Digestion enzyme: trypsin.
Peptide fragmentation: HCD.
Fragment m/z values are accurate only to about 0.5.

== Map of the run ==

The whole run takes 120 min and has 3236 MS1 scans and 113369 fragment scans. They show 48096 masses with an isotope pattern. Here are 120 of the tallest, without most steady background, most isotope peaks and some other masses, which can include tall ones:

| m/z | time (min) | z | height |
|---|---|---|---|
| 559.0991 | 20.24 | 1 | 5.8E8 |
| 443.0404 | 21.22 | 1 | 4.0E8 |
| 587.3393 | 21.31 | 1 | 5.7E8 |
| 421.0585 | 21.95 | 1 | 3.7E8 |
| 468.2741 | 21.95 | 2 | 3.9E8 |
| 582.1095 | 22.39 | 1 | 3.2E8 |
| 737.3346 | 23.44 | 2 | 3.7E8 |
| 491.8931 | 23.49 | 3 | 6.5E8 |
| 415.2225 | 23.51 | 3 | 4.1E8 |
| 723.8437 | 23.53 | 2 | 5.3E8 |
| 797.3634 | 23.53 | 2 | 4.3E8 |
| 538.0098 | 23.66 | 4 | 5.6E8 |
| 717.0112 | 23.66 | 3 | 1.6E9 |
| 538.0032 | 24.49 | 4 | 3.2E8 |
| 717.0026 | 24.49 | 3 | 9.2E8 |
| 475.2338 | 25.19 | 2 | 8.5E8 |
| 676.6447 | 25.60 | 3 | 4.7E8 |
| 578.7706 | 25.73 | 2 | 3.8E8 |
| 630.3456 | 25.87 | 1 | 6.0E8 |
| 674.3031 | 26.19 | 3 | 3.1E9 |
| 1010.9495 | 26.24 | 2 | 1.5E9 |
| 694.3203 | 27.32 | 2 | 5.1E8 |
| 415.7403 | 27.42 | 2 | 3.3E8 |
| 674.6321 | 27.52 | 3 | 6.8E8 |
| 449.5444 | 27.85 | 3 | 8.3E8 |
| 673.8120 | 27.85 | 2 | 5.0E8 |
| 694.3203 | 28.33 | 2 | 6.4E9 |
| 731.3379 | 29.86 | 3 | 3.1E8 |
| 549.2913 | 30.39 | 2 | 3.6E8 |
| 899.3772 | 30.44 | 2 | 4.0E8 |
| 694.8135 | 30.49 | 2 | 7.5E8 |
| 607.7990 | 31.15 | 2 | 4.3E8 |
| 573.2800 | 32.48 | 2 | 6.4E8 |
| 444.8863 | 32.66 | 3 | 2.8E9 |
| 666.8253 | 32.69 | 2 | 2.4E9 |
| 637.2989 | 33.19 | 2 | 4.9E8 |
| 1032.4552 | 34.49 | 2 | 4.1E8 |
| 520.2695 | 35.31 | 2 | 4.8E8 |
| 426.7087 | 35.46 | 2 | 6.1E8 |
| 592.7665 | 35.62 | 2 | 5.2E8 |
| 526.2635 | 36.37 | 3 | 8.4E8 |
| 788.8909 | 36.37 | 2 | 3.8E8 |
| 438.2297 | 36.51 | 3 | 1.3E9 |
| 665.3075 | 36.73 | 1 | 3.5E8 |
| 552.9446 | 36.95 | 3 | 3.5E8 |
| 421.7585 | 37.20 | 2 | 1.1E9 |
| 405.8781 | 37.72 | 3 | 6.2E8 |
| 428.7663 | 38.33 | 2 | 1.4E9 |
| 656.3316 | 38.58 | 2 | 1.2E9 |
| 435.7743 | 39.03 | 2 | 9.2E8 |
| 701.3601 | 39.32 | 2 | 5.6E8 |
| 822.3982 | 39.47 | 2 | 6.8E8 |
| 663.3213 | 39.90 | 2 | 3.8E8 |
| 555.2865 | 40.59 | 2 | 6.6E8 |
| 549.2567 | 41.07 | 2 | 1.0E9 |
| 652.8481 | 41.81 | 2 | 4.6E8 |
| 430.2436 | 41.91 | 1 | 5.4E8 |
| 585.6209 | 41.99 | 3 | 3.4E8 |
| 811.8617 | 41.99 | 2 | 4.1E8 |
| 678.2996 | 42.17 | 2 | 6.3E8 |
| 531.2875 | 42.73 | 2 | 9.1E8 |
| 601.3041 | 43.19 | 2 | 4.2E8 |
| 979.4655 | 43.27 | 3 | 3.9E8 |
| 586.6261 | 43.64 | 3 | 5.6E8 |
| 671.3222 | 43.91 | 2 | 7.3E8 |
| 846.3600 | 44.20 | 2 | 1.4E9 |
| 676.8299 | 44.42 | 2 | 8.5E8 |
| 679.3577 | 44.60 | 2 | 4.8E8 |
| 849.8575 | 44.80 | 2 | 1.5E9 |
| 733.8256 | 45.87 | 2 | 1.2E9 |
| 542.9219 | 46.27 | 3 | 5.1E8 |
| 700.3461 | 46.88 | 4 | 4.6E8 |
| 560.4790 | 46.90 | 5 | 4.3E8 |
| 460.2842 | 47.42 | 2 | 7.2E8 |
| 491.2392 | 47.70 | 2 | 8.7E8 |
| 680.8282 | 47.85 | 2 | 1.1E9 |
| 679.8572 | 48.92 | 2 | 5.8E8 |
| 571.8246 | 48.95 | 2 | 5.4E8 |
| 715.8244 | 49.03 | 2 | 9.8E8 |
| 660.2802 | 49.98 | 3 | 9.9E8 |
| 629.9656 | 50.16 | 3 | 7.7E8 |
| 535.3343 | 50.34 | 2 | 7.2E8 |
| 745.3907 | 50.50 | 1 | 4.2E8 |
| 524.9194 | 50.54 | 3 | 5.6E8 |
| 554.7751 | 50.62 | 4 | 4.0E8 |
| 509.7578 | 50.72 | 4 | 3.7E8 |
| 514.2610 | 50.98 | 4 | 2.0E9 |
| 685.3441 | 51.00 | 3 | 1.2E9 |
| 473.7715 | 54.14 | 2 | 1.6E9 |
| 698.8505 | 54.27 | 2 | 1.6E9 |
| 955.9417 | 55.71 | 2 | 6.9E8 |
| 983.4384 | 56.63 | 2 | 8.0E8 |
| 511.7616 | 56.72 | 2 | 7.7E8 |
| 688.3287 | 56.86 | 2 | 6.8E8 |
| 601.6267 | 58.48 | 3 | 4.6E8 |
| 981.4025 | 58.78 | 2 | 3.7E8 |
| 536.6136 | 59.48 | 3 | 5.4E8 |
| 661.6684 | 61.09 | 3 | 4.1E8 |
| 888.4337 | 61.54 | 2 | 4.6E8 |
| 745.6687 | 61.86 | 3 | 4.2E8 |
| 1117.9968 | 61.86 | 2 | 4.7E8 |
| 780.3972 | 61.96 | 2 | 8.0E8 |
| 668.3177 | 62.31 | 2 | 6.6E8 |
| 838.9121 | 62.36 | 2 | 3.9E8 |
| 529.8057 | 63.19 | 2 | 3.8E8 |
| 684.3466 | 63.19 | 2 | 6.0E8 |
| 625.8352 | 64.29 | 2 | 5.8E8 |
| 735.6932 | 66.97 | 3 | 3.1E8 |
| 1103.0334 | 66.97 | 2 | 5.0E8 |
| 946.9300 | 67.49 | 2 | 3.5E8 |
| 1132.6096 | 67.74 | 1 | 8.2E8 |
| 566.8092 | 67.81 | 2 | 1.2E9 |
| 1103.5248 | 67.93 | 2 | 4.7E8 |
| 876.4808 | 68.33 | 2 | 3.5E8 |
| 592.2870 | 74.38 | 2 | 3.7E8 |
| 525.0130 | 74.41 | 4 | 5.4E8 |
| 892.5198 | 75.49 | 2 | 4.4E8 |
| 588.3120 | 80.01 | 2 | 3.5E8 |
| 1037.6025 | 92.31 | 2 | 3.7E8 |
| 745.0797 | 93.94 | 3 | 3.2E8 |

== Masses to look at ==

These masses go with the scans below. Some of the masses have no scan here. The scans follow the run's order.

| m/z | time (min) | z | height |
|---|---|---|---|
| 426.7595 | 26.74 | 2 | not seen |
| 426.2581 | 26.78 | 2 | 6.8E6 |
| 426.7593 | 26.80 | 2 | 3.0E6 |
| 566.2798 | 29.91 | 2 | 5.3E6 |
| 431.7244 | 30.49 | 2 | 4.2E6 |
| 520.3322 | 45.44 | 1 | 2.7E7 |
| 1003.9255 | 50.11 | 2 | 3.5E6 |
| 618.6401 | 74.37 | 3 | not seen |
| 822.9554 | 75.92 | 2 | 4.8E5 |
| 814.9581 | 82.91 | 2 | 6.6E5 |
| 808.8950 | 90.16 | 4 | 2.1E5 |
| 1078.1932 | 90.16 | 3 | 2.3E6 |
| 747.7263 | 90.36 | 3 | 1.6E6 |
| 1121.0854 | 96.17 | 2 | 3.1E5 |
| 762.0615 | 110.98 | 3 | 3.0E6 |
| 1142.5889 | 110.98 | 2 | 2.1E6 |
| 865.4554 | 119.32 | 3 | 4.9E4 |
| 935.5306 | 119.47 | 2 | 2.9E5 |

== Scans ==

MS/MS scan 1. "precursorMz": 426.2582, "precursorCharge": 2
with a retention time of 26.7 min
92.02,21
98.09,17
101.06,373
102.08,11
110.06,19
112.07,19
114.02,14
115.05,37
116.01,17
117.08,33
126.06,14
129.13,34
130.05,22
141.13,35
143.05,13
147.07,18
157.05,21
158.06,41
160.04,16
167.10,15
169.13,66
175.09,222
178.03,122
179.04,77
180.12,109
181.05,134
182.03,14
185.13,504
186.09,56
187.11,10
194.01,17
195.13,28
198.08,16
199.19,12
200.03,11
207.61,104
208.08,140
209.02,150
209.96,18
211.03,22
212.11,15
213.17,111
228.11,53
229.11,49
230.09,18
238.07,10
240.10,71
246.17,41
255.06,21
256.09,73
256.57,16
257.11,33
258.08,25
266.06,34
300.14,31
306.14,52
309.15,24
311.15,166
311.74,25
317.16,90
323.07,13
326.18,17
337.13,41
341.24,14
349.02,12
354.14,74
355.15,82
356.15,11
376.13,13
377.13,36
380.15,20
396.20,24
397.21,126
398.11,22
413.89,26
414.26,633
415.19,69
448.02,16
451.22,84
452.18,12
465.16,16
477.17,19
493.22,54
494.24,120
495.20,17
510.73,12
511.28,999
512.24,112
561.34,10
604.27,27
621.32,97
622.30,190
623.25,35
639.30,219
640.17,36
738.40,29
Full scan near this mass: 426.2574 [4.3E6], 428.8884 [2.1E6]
Interpretation: LVQPPAAR
P(correct): 99%
Runners-up: nothing close
Peak annotations:
ion	m/z
y1-18	157.05
y1-17	158.06
y1	175.09
a2	185.13
b2-18	195.13
y4^2+	208.08
b2	213.17
y2-18	228.11
y2	246.17
y5^2+	256.09
y3-17	300.14
y3	317.16
y4-18	396.20
y4-17	397.21
y4-17 13C	398.11
y4	414.26
y4 13C	415.19
y5-18	493.22
y5-17	494.24
y5-17 13C	495.20
y5	511.28
y5 13C	512.24
y6-18	621.32
y6-17	622.30
y6-17 13C	623.25
y6	639.30
y6 13C	640.17
y7	738.40

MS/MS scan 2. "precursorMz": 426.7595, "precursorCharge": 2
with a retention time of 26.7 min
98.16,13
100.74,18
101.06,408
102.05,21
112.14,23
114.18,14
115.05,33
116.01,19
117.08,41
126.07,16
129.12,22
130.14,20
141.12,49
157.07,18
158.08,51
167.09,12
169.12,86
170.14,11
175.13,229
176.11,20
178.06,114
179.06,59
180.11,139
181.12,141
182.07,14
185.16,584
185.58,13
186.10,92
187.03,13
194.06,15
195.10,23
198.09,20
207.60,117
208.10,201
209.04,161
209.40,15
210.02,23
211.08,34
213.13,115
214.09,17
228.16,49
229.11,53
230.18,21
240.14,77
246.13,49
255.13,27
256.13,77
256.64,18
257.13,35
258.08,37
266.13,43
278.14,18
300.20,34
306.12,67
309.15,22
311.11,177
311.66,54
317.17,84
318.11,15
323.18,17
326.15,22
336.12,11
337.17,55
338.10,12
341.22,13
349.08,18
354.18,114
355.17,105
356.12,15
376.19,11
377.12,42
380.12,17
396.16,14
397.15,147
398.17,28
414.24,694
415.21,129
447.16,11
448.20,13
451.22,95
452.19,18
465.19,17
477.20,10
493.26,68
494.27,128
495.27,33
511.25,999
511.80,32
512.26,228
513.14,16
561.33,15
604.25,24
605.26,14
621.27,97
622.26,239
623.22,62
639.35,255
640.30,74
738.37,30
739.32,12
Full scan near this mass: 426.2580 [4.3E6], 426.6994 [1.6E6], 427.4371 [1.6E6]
Interpretation: LVQPPAAR at M+1
P(correct): 99%
Runners-up: nothing close
Peak annotations:
ion	m/z
y1-17	158.08
y1	175.13
a2	185.16
b2-18	195.10
y4^2+	208.10
b2	213.13
y2-18	228.16
y2-17	229.11
y2	246.13
y5^2+	256.13
y3-17	300.20
y3	317.17
y4	414.24
y4 13C	415.21
y5-18	493.26
y5-17	494.27
y5-17 13C	495.27
y5	511.25
y6	639.35
y6 13C	640.30
y7	738.37
y7 13C	739.32

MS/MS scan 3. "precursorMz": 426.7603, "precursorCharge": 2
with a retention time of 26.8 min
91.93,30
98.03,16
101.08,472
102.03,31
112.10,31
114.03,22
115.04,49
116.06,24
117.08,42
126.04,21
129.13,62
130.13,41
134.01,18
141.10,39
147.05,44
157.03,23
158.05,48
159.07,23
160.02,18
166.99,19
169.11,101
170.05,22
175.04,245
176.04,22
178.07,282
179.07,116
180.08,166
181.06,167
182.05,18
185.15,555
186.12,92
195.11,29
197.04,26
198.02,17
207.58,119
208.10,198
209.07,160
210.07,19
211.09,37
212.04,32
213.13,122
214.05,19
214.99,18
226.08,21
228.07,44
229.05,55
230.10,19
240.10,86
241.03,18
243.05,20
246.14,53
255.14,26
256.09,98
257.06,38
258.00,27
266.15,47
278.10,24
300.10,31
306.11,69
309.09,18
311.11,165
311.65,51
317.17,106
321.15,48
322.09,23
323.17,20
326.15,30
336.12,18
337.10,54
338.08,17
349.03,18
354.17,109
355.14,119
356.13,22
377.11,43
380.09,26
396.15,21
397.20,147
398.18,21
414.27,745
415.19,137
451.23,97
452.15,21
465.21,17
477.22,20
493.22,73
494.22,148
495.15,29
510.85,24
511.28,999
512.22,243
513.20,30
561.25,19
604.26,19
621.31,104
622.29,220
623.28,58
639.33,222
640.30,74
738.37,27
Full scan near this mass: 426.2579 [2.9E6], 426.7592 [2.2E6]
Interpretation: LVQPPAAR at M+1
P(correct): 99%
Runners-up: nothing close
Peak annotations:
ion	m/z
y1-17	158.05
y1	175.04
a2	185.15
b2-18	195.11
y4^2+	207.58
b2	213.13
y2	246.14
y5^2+	256.09
y3-17	300.10
y3	317.17
y4-17	397.20
y4-17 13C	398.18
y4	414.27
y4 13C	415.19
y5-17	494.22
y5-17 13C	495.15
y5	511.28
y5 13C	512.22
y6-18	621.31
y6-17	622.29
y6-17 13C	623.28
y6	639.33
y6 13C	640.30
y7	738.37

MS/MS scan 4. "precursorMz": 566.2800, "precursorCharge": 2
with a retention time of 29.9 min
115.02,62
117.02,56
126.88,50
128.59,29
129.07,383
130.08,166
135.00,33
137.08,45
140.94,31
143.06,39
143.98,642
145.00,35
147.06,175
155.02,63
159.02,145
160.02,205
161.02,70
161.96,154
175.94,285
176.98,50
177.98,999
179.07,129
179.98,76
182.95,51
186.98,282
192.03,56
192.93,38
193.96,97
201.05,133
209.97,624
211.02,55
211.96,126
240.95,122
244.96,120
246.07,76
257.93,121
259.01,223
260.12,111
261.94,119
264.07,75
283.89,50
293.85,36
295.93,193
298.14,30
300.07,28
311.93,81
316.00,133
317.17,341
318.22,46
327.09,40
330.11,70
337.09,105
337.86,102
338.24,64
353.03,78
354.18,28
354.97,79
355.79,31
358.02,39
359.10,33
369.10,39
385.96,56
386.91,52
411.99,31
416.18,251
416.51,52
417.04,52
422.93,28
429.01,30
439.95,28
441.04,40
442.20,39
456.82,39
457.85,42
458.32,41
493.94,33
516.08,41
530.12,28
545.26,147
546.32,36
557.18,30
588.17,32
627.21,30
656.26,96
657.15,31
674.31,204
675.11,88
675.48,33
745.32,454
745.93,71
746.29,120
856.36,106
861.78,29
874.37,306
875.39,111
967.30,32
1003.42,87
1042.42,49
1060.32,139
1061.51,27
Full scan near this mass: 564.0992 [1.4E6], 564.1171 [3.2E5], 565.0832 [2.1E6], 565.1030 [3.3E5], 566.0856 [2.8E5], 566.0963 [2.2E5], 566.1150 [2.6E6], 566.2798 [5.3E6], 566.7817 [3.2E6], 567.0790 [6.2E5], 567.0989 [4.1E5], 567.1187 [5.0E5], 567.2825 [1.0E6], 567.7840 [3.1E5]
Interpretation: AGEEAEEVGLK
P(correct): 99%
Runners-up: nothing close
Peak annotations:
ion	m/z
b2 or y1-18	129.07
y1	147.06
b3	257.93
y2	260.12
y3	317.17
b4-18	369.10
y4	416.18
y5	545.26
y5 13C	546.32
y6-18	656.26
y6-18 13C	657.15
y6	674.31
y6 13C	675.11
y7	745.32
y8-18	856.36
y8	874.37
y8 13C	875.39
b10-18	967.30
y9	1003.42
y10-18	1042.42
y10	1060.32
y10 13C	1061.51

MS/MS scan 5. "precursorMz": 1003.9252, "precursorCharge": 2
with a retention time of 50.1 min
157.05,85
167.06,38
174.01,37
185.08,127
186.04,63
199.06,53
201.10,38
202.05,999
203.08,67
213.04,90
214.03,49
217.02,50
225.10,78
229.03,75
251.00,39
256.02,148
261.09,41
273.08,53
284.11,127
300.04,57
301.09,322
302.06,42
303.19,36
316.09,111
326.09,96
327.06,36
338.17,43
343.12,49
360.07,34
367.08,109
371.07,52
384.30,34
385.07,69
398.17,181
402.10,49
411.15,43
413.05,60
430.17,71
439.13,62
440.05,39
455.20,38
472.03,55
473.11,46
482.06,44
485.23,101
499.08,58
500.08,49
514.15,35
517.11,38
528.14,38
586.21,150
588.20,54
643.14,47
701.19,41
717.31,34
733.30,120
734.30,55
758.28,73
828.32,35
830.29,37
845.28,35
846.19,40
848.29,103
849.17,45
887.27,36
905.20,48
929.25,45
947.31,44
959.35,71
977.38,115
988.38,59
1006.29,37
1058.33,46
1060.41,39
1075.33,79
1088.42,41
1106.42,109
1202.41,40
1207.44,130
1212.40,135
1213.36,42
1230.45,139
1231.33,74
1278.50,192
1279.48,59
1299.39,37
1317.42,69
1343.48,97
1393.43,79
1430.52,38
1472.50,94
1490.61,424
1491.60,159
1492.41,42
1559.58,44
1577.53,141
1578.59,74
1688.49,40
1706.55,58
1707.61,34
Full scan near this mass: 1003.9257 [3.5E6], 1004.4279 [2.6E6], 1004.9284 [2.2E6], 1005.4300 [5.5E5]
Interpretation: SNVESPDATEEDFTSHIE
P(correct): 99%
Runners-up: nothing close
Peak annotations:
ion	m/z
a2	174.01
b2-17	185.08
b2	202.05
y2	261.09
a3	273.08
b3-17	284.11
b3	301.09
y3	398.17
a4	402.10
b4-17	413.05
b4	430.17
y4	485.23
b5-18	499.08
b5	517.11
y5	586.21
a7	701.19
y6	733.30
y6 13C	734.30
y7-18	830.29
y7	848.29
y7 13C	849.17
y8-18	959.35
y8	977.38
y9-18	1088.42
y9	1106.42
y10	1207.44
y11	1278.50
y11 13C	1279.48
y13-18	1472.50
y13	1490.61
y13 13C	1491.60
y14-18	1559.58
y14	1577.53
y14 13C	1578.59

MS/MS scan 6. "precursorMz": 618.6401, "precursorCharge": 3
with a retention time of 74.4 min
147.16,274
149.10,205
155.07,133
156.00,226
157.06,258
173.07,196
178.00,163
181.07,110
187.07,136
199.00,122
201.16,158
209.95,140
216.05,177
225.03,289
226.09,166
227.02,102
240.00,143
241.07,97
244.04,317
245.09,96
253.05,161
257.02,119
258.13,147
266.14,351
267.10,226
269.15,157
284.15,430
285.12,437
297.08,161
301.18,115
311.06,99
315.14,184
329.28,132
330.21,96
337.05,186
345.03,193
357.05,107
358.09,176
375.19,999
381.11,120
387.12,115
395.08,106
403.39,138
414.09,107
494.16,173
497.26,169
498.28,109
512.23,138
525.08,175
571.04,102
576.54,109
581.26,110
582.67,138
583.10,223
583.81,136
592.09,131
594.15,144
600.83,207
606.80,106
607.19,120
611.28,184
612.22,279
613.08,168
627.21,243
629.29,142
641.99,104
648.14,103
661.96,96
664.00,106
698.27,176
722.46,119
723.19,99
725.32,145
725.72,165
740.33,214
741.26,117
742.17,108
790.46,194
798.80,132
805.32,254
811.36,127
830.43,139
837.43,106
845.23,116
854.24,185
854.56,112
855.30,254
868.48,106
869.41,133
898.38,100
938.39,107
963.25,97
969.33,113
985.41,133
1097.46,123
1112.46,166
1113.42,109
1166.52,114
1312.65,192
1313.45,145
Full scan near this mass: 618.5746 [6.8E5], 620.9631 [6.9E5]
Interpretation: QEFHSLEDKLDLDHK
P(correct): 99%
Runners-up: nothing close
Peak annotations:
ion	m/z
y1	147.16
b2	258.13
y2-18	266.14
y2	284.15
b5^2+	315.14
b3-18	387.12
b8^2+ or y4-18	494.16
y4	512.23
b5-18	611.28
b5-17	612.22
y5	627.21
b5	629.29
y12^2+ or b6-17	725.32
y6	740.33
y6 13C	741.26
y13^2+	798.80
b14^2+ or y14-18^2+	854.56
y7	868.48
y9	1112.46
y9 13C	1113.42
y11	1312.65

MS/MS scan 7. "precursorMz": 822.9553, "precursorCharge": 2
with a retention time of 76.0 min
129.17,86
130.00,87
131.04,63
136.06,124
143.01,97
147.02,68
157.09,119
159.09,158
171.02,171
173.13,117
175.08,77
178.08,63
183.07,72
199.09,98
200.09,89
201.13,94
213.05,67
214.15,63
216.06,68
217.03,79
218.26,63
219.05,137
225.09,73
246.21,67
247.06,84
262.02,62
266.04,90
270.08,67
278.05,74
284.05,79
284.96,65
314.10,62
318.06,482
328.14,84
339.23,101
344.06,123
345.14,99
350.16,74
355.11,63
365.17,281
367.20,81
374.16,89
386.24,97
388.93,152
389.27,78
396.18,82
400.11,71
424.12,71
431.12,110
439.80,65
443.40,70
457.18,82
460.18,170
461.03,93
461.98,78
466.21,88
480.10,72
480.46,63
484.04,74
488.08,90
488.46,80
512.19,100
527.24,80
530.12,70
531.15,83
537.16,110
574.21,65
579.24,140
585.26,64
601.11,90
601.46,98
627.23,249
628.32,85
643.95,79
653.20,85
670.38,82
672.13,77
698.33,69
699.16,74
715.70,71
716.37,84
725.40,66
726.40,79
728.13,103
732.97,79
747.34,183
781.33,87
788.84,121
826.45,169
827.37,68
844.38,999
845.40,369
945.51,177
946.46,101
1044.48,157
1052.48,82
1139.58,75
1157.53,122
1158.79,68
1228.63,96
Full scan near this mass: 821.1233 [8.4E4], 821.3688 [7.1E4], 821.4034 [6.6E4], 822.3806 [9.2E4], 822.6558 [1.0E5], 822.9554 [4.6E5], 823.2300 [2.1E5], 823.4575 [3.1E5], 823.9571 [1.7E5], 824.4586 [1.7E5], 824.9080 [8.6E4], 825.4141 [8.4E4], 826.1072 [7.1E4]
Interpretation: GLM[Oxidation]VALVTPPAVFDAK
P(correct): 98%
Runners-up: nothing close
Peak annotations:
ion	m/z
y1-17	130.00
a2	143.01
y1	147.02
b2	171.02
b3	318.06
a4	389.27
a5	460.18
y4	480.10
b5	488.08
y5	579.24
y7	747.34
y8	844.38
y8 13C	845.40
y9	945.51
y9 13C	946.46
y10	1044.48
y11-18	1139.58
y11	1157.53
y12	1228.63

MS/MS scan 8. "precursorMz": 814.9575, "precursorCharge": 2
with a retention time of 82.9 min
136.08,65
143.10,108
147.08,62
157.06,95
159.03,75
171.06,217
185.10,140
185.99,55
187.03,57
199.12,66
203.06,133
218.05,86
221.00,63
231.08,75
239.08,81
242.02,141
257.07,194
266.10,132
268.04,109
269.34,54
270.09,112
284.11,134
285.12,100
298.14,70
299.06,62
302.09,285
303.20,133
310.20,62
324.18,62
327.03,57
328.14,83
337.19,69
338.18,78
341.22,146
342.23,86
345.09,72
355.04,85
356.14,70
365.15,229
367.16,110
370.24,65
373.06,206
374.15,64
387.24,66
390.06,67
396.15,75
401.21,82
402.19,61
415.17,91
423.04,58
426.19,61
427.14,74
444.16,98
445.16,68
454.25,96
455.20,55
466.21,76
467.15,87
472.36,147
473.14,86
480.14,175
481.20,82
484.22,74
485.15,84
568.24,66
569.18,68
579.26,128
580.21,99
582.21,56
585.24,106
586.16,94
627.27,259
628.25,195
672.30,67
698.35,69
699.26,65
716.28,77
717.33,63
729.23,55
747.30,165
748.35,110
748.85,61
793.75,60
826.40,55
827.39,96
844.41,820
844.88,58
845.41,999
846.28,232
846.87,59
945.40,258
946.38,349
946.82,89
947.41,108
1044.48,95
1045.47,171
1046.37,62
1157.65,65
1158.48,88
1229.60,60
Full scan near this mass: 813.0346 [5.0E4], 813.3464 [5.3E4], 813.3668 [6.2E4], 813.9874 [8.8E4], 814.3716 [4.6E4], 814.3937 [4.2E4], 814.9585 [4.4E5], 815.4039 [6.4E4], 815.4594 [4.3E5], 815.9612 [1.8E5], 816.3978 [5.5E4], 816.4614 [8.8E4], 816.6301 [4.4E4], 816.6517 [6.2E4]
Relative to scan 7, the neutral mass is about 16.00 Da lighter. The peaks in common include scan 7's y1, y4, y5, y7, y8, y9, y10 and y11. Shifted by that mass: that scan's b3 to 302.09.
Interpretation: GLMVALVTPPAVFDAK
P(correct): 98%
Runners-up: nothing close
Peak annotations:
ion	m/z
a2	143.10
y1	147.08
b2	171.06
y2	218.05
b3-18	284.11
b3	302.09
b4	401.21
a5	444.16
b5-18	454.25
y4	480.14
y5	579.26
b6	585.24
y7	747.30
y8-18	826.40
y8-17	827.39
y8	844.41
y9	945.40
y10	1044.48
y11	1157.65

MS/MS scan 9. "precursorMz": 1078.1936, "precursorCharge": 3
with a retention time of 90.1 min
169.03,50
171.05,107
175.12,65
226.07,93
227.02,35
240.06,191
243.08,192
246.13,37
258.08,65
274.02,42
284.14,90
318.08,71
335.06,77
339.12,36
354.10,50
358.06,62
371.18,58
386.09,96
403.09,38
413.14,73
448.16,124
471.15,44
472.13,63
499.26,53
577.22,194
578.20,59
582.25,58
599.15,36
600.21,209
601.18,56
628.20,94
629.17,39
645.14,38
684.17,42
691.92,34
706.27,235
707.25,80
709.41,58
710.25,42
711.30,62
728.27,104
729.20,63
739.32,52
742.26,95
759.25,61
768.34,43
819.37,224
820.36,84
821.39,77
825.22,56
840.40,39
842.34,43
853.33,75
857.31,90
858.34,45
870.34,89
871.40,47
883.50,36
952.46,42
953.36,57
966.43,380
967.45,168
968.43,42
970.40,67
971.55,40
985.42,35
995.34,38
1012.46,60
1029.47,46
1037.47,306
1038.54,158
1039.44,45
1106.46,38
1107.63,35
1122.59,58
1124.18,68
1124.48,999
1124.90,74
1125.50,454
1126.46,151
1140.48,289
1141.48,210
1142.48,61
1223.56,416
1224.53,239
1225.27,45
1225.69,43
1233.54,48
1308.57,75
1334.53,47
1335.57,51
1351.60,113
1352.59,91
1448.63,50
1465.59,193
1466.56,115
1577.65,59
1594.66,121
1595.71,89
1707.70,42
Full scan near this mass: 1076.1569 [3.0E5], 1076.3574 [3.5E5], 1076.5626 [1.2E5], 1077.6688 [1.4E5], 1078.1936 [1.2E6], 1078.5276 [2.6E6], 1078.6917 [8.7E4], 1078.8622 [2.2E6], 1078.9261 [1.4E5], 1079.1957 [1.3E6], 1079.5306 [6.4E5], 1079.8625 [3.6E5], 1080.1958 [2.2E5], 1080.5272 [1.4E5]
Interpretation: AVIEKPTGSEQPAGC[Carbamidomethyl]LENQVSAFLEEIC[Carbamidomethyl]R
P(correct): 99%
Runners-up: nothing close
Peak annotations:
ion	m/z
b2	171.05
y1	175.12
b3	284.14
y2-17	318.08
y2	335.06
b4	413.14
y3	448.16
y4	577.22
y4 13C	578.20
y5	706.27
y5 13C	707.25
b7	739.32
y6	819.37
y6 13C	820.36
b9	883.50
y7	966.43
y7 13C	967.45
b10	1012.46
y8	1037.47
y8 13C	1038.54
y9-18	1106.46
b11-18	1122.59
y9	1124.48
b11	1140.48
b11 13C	1141.48
y10	1223.56
y10 13C	1224.53
b13	1308.57
y11-17	1334.53
y11	1351.60
y11 13C	1352.59
y12-17	1448.63
y12	1465.59
y12 13C	1466.56
y13-17	1577.65
y13	1594.66
y13 13C	1595.71
y14	1707.70

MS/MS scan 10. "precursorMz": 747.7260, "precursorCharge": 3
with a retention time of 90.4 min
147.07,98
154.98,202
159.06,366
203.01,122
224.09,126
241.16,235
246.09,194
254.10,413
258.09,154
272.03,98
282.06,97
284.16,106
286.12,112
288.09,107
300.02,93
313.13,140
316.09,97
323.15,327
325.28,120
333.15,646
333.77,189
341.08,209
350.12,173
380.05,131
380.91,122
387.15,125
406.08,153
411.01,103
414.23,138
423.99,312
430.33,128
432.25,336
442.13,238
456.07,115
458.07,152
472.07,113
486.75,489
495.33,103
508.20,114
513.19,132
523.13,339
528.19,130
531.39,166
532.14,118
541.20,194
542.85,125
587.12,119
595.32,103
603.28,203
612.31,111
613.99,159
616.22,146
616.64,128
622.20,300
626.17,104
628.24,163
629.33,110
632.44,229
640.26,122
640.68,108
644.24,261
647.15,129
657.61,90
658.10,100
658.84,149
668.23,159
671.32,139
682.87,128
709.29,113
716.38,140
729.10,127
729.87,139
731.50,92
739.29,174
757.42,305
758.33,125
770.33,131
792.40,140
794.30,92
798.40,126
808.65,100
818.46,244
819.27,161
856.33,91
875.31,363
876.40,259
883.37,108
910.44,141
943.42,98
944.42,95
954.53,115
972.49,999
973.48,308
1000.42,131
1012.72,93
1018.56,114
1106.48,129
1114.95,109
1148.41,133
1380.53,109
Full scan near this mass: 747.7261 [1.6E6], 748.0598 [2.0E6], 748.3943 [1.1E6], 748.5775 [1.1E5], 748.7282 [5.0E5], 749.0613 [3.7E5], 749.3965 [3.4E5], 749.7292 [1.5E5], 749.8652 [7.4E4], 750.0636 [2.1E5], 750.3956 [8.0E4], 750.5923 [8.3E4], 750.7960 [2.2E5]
Interpretation: ATVVC[Carbamidomethyl]LISDFYPGSVTVVWK
P(correct): 99%
Runners-up: nothing close
Peak annotations:
ion	m/z
y1	147.07
imm W	159.06
b3-18	254.10
y2	333.15
y3-18	414.23
y3	432.25
y9^2+	486.75
b5-18	513.19
y4	531.39
y5	632.44
b6	644.24
y6	731.50
b7	757.42
b7 13C	758.33
y7	818.46
y7 13C	819.27
y8	875.31
y8 13C	876.40
y9-18	954.53
y9	972.49
y9 13C	973.48
b10	1106.48

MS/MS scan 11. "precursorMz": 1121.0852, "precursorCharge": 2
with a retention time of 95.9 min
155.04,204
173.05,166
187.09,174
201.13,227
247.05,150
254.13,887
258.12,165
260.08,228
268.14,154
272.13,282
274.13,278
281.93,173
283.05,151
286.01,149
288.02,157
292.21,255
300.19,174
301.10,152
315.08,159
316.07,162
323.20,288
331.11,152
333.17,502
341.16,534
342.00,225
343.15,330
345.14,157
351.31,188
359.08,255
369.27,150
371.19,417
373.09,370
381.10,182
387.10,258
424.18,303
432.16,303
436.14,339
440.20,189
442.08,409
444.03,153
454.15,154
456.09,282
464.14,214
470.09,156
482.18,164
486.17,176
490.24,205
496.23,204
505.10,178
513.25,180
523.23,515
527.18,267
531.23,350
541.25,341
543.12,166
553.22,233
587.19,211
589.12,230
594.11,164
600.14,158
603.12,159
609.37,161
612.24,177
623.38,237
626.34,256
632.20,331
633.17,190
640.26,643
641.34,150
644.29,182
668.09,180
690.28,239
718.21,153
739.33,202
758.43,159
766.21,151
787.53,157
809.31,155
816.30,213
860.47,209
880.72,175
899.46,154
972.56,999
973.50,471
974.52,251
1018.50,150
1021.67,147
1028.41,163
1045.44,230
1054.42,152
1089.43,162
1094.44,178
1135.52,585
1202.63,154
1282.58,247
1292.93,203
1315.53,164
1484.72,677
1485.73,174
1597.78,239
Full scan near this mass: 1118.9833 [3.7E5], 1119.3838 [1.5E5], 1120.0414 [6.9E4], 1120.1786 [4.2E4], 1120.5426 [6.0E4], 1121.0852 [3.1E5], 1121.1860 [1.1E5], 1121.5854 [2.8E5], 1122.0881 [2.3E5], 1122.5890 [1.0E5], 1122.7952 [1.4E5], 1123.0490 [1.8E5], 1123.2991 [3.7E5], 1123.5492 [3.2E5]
Same neutral mass as scan 10, at another charge, but 5 min later. Shared peaks include that scan's b6, y2, y3, y5 and y9.
Interpretation: ATVVC[Carbamidomethyl]LISDFYPGSVTVVWK
P(correct): 99%
Runners-up: nothing close
Peak annotations:
ion	m/z
b2-18	155.04
b2	173.05
b3-18	254.13
b3	272.13
y2-18	315.08
y2	333.17
b4	371.19
y3	432.16
b5-18 or y4-18	513.25
b5 or y4	531.23
b6-18	626.34
y5	632.20
b6	644.29
b7-18	739.33
y9	972.56
y9 13C	973.50
y10	1135.52
y11	1282.58
y13	1484.72
y13 13C	1485.73
y14	1597.78

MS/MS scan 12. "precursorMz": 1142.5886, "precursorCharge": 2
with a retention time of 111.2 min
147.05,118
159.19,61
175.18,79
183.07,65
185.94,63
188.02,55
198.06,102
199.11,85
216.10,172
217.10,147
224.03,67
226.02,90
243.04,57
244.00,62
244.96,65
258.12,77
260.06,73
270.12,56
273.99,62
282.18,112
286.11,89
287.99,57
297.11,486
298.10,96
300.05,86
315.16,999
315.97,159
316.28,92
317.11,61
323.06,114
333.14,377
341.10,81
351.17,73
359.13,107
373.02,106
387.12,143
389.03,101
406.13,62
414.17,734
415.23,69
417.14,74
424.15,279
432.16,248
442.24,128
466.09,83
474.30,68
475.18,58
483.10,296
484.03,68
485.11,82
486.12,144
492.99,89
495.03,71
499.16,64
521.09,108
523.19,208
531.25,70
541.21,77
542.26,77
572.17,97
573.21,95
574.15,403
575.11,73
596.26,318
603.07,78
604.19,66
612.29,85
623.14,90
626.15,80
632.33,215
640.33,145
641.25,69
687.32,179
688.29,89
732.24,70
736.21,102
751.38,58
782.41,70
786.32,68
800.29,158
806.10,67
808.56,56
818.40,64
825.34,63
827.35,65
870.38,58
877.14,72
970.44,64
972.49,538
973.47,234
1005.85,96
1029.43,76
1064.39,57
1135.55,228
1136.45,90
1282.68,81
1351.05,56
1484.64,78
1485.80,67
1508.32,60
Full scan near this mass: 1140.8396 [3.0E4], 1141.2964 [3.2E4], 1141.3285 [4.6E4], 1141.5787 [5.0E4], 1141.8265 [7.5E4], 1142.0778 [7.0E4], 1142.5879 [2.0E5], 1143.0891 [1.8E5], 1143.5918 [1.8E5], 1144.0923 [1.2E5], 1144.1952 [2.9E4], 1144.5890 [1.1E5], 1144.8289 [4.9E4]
Compared with scan 10, the neutral mass is about 43.01 Da heavier. The peaks in common include that scan's y1, y2, y3, y4, y5, y7 and y9. Moved by the same mass: scan 10's b6 to 687.32, b7 to 800.29.
Interpretation: [Carbamyl]-ATVVC[Carbamidomethyl]LISDFYPGSVTVVWK
P(correct): 90%
Runners-up: nothing close
Peak annotations:
ion	m/z
y1	147.05
a2	188.02
b2-18	198.06
b2	216.10
b3-18	297.11
b3	315.16
y2	333.14
b4	414.17
y3	432.16
y4	531.25
b5	574.15
b5 13C	575.11
y5	632.33
b6	687.32
b6 13C	688.29
b7-18	782.41
b7	800.29
y7	818.40
b8-17	870.38
y9	972.49
y9 13C	973.47
y10	1135.55
y10 13C	1136.45
y11	1282.68
y13	1484.64
y13 13C	1485.80

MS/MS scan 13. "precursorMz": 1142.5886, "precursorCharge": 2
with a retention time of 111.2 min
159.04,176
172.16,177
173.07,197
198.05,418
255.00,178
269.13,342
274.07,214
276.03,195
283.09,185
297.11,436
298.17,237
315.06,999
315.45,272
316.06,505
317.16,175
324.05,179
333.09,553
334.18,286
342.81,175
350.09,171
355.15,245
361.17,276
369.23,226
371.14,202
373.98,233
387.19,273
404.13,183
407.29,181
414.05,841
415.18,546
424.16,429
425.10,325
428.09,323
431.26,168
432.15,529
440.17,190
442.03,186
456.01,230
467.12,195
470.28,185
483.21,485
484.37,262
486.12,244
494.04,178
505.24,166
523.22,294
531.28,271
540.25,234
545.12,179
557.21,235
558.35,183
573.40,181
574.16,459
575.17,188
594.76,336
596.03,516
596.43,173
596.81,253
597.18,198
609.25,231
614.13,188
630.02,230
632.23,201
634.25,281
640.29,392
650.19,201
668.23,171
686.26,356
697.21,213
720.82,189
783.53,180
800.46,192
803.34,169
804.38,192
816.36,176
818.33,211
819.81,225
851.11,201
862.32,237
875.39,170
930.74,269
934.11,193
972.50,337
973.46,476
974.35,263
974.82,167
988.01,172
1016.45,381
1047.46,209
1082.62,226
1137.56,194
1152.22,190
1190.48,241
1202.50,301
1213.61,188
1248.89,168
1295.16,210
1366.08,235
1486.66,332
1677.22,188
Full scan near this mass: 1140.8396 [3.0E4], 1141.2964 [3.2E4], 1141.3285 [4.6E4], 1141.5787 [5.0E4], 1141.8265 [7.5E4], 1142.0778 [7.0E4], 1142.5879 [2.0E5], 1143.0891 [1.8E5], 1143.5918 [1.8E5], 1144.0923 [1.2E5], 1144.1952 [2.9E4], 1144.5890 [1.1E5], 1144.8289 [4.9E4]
Same precursor as scan 12 and at about the same time. Recurring here: that scan's b4, b5, y2, y3, y4, y5, y7 and y9.
Interpretation: [Carbamyl]-ATVVC[Carbamidomethyl]LISDFYPGSVTVVWK
P(correct): 90%
Runners-up: nothing close
Peak annotations:
ion	m/z
imm W	159.04
b2-18	198.05
b3-18	297.11
b3	315.06
y2	333.09
b4	414.05
y3	432.15
y4	531.28
b5	574.16
b5 13C	575.17
y5	632.23
b7 or y7-18	800.46
y7	818.33
y8	875.39
y9	972.50

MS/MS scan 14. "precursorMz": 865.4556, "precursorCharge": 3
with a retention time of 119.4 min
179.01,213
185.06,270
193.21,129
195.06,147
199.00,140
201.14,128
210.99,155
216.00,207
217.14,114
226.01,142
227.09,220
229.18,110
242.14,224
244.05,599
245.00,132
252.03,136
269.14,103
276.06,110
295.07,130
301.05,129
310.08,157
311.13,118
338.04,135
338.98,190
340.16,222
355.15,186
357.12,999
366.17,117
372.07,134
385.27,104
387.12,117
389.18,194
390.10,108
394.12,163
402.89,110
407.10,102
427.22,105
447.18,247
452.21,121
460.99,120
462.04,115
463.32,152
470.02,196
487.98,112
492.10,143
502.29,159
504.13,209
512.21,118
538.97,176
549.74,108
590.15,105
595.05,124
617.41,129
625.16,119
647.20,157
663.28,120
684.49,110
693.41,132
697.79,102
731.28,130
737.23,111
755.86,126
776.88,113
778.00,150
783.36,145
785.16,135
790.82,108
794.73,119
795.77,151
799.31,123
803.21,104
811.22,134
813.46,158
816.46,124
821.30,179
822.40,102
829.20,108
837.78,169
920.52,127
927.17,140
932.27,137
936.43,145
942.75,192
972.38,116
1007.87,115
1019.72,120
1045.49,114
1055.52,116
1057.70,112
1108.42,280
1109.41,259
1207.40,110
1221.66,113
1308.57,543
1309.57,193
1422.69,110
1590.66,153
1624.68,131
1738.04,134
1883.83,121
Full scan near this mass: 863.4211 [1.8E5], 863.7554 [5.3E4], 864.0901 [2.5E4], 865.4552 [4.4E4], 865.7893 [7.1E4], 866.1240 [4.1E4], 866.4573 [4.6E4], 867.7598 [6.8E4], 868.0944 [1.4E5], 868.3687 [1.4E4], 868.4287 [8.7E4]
Interpretation: NELLIQFLSDLSLTADGFIGHYK
P(correct): 99%
Runners-up: nothing close
Peak annotations:
ion	m/z
a2	216.00
b2-18	226.01
b2	244.05
y2	310.08
b3	357.12
y3	447.18
b4-18	452.21
y4	504.13
y7	821.30
y7 13C	822.40
y8	936.43
y10	1108.42
y11	1221.66
y12	1308.57
y12 13C	1309.57
y17	1883.83

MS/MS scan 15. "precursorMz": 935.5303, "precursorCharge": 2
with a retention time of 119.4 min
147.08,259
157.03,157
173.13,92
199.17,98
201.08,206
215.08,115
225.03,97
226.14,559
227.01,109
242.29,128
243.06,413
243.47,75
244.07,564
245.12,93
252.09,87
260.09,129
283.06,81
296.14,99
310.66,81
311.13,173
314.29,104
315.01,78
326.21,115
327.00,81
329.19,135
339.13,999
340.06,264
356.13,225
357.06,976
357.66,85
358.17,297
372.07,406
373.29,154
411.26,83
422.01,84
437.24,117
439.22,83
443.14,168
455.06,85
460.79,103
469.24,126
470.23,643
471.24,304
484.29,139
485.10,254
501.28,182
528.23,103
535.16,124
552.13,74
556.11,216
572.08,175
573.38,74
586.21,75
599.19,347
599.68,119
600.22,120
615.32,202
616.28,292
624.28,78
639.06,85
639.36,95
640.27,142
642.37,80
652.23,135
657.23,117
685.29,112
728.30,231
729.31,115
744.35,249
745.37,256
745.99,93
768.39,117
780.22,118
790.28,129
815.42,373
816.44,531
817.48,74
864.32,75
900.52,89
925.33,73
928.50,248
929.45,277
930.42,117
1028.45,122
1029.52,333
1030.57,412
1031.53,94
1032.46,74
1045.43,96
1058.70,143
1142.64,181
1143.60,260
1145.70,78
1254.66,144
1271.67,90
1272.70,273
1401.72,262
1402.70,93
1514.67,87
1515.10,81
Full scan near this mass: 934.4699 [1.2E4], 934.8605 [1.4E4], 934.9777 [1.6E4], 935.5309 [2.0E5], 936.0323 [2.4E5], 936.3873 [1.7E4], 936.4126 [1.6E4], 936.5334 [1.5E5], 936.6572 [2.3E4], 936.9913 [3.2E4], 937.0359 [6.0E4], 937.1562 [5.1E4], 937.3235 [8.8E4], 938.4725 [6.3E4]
Interpretation: [Carbamyl]-LSLLEELTLAENQLLK
P(correct): 90%
Runners-up: nothing close
Peak annotations:
ion	m/z
y1	147.08
b1	157.03
b2-18	226.14
b2	244.07
y2	260.09
a3	329.19
b3-18	339.13
b3	357.06
b4	470.23
y4-17	484.29
y4	501.28
b5	599.19
y5	615.32
b6	728.30
b6 13C	729.31
y6	744.35
y7	815.42
b8-17	925.33
y8	928.50
y9	1029.52
y10	1142.64
y11-17	1254.66
y11	1271.67

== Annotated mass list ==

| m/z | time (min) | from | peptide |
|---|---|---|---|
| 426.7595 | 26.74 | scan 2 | LVQPPAAR at M+1 |
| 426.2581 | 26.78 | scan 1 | LVQPPAAR |
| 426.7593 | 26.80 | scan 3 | LVQPPAAR at M+1 |
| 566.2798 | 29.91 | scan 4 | AGEEAEEVGLK |
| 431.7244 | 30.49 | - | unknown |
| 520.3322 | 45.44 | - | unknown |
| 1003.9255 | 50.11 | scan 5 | SNVESPDATEEDFTSHIE |
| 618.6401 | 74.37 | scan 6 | QEFHSLEDKLDLDHK |
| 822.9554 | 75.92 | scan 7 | GLM[Oxidation]VALVTPPAVFDAK |
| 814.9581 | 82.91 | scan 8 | GLMVALVTPPAVFDAK |
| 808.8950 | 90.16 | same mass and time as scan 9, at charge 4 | AVIEKPTGSEQPAGC[Carbamidomethyl]LENQVSAFLEEIC[Carbamidomethyl]R |
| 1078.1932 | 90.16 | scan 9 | AVIEKPTGSEQPAGC[Carbamidomethyl]LENQVSAFLEEIC[Carbamidomethyl]R |
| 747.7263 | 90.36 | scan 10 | ATVVC[Carbamidomethyl]LISDFYPGSVTVVWK |
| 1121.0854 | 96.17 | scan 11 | ATVVC[Carbamidomethyl]LISDFYPGSVTVVWK |
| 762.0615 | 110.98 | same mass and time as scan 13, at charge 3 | [Carbamyl]-ATVVC[Carbamidomethyl]LISDFYPGSVTVVWK |
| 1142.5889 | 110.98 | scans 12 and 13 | [Carbamyl]-ATVVC[Carbamidomethyl]LISDFYPGSVTVVWK |
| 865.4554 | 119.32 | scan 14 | NELLIQFLSDLSLTADGFIGHYK |
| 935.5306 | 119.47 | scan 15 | [Carbamyl]-LSLLEELTLAENQLLK |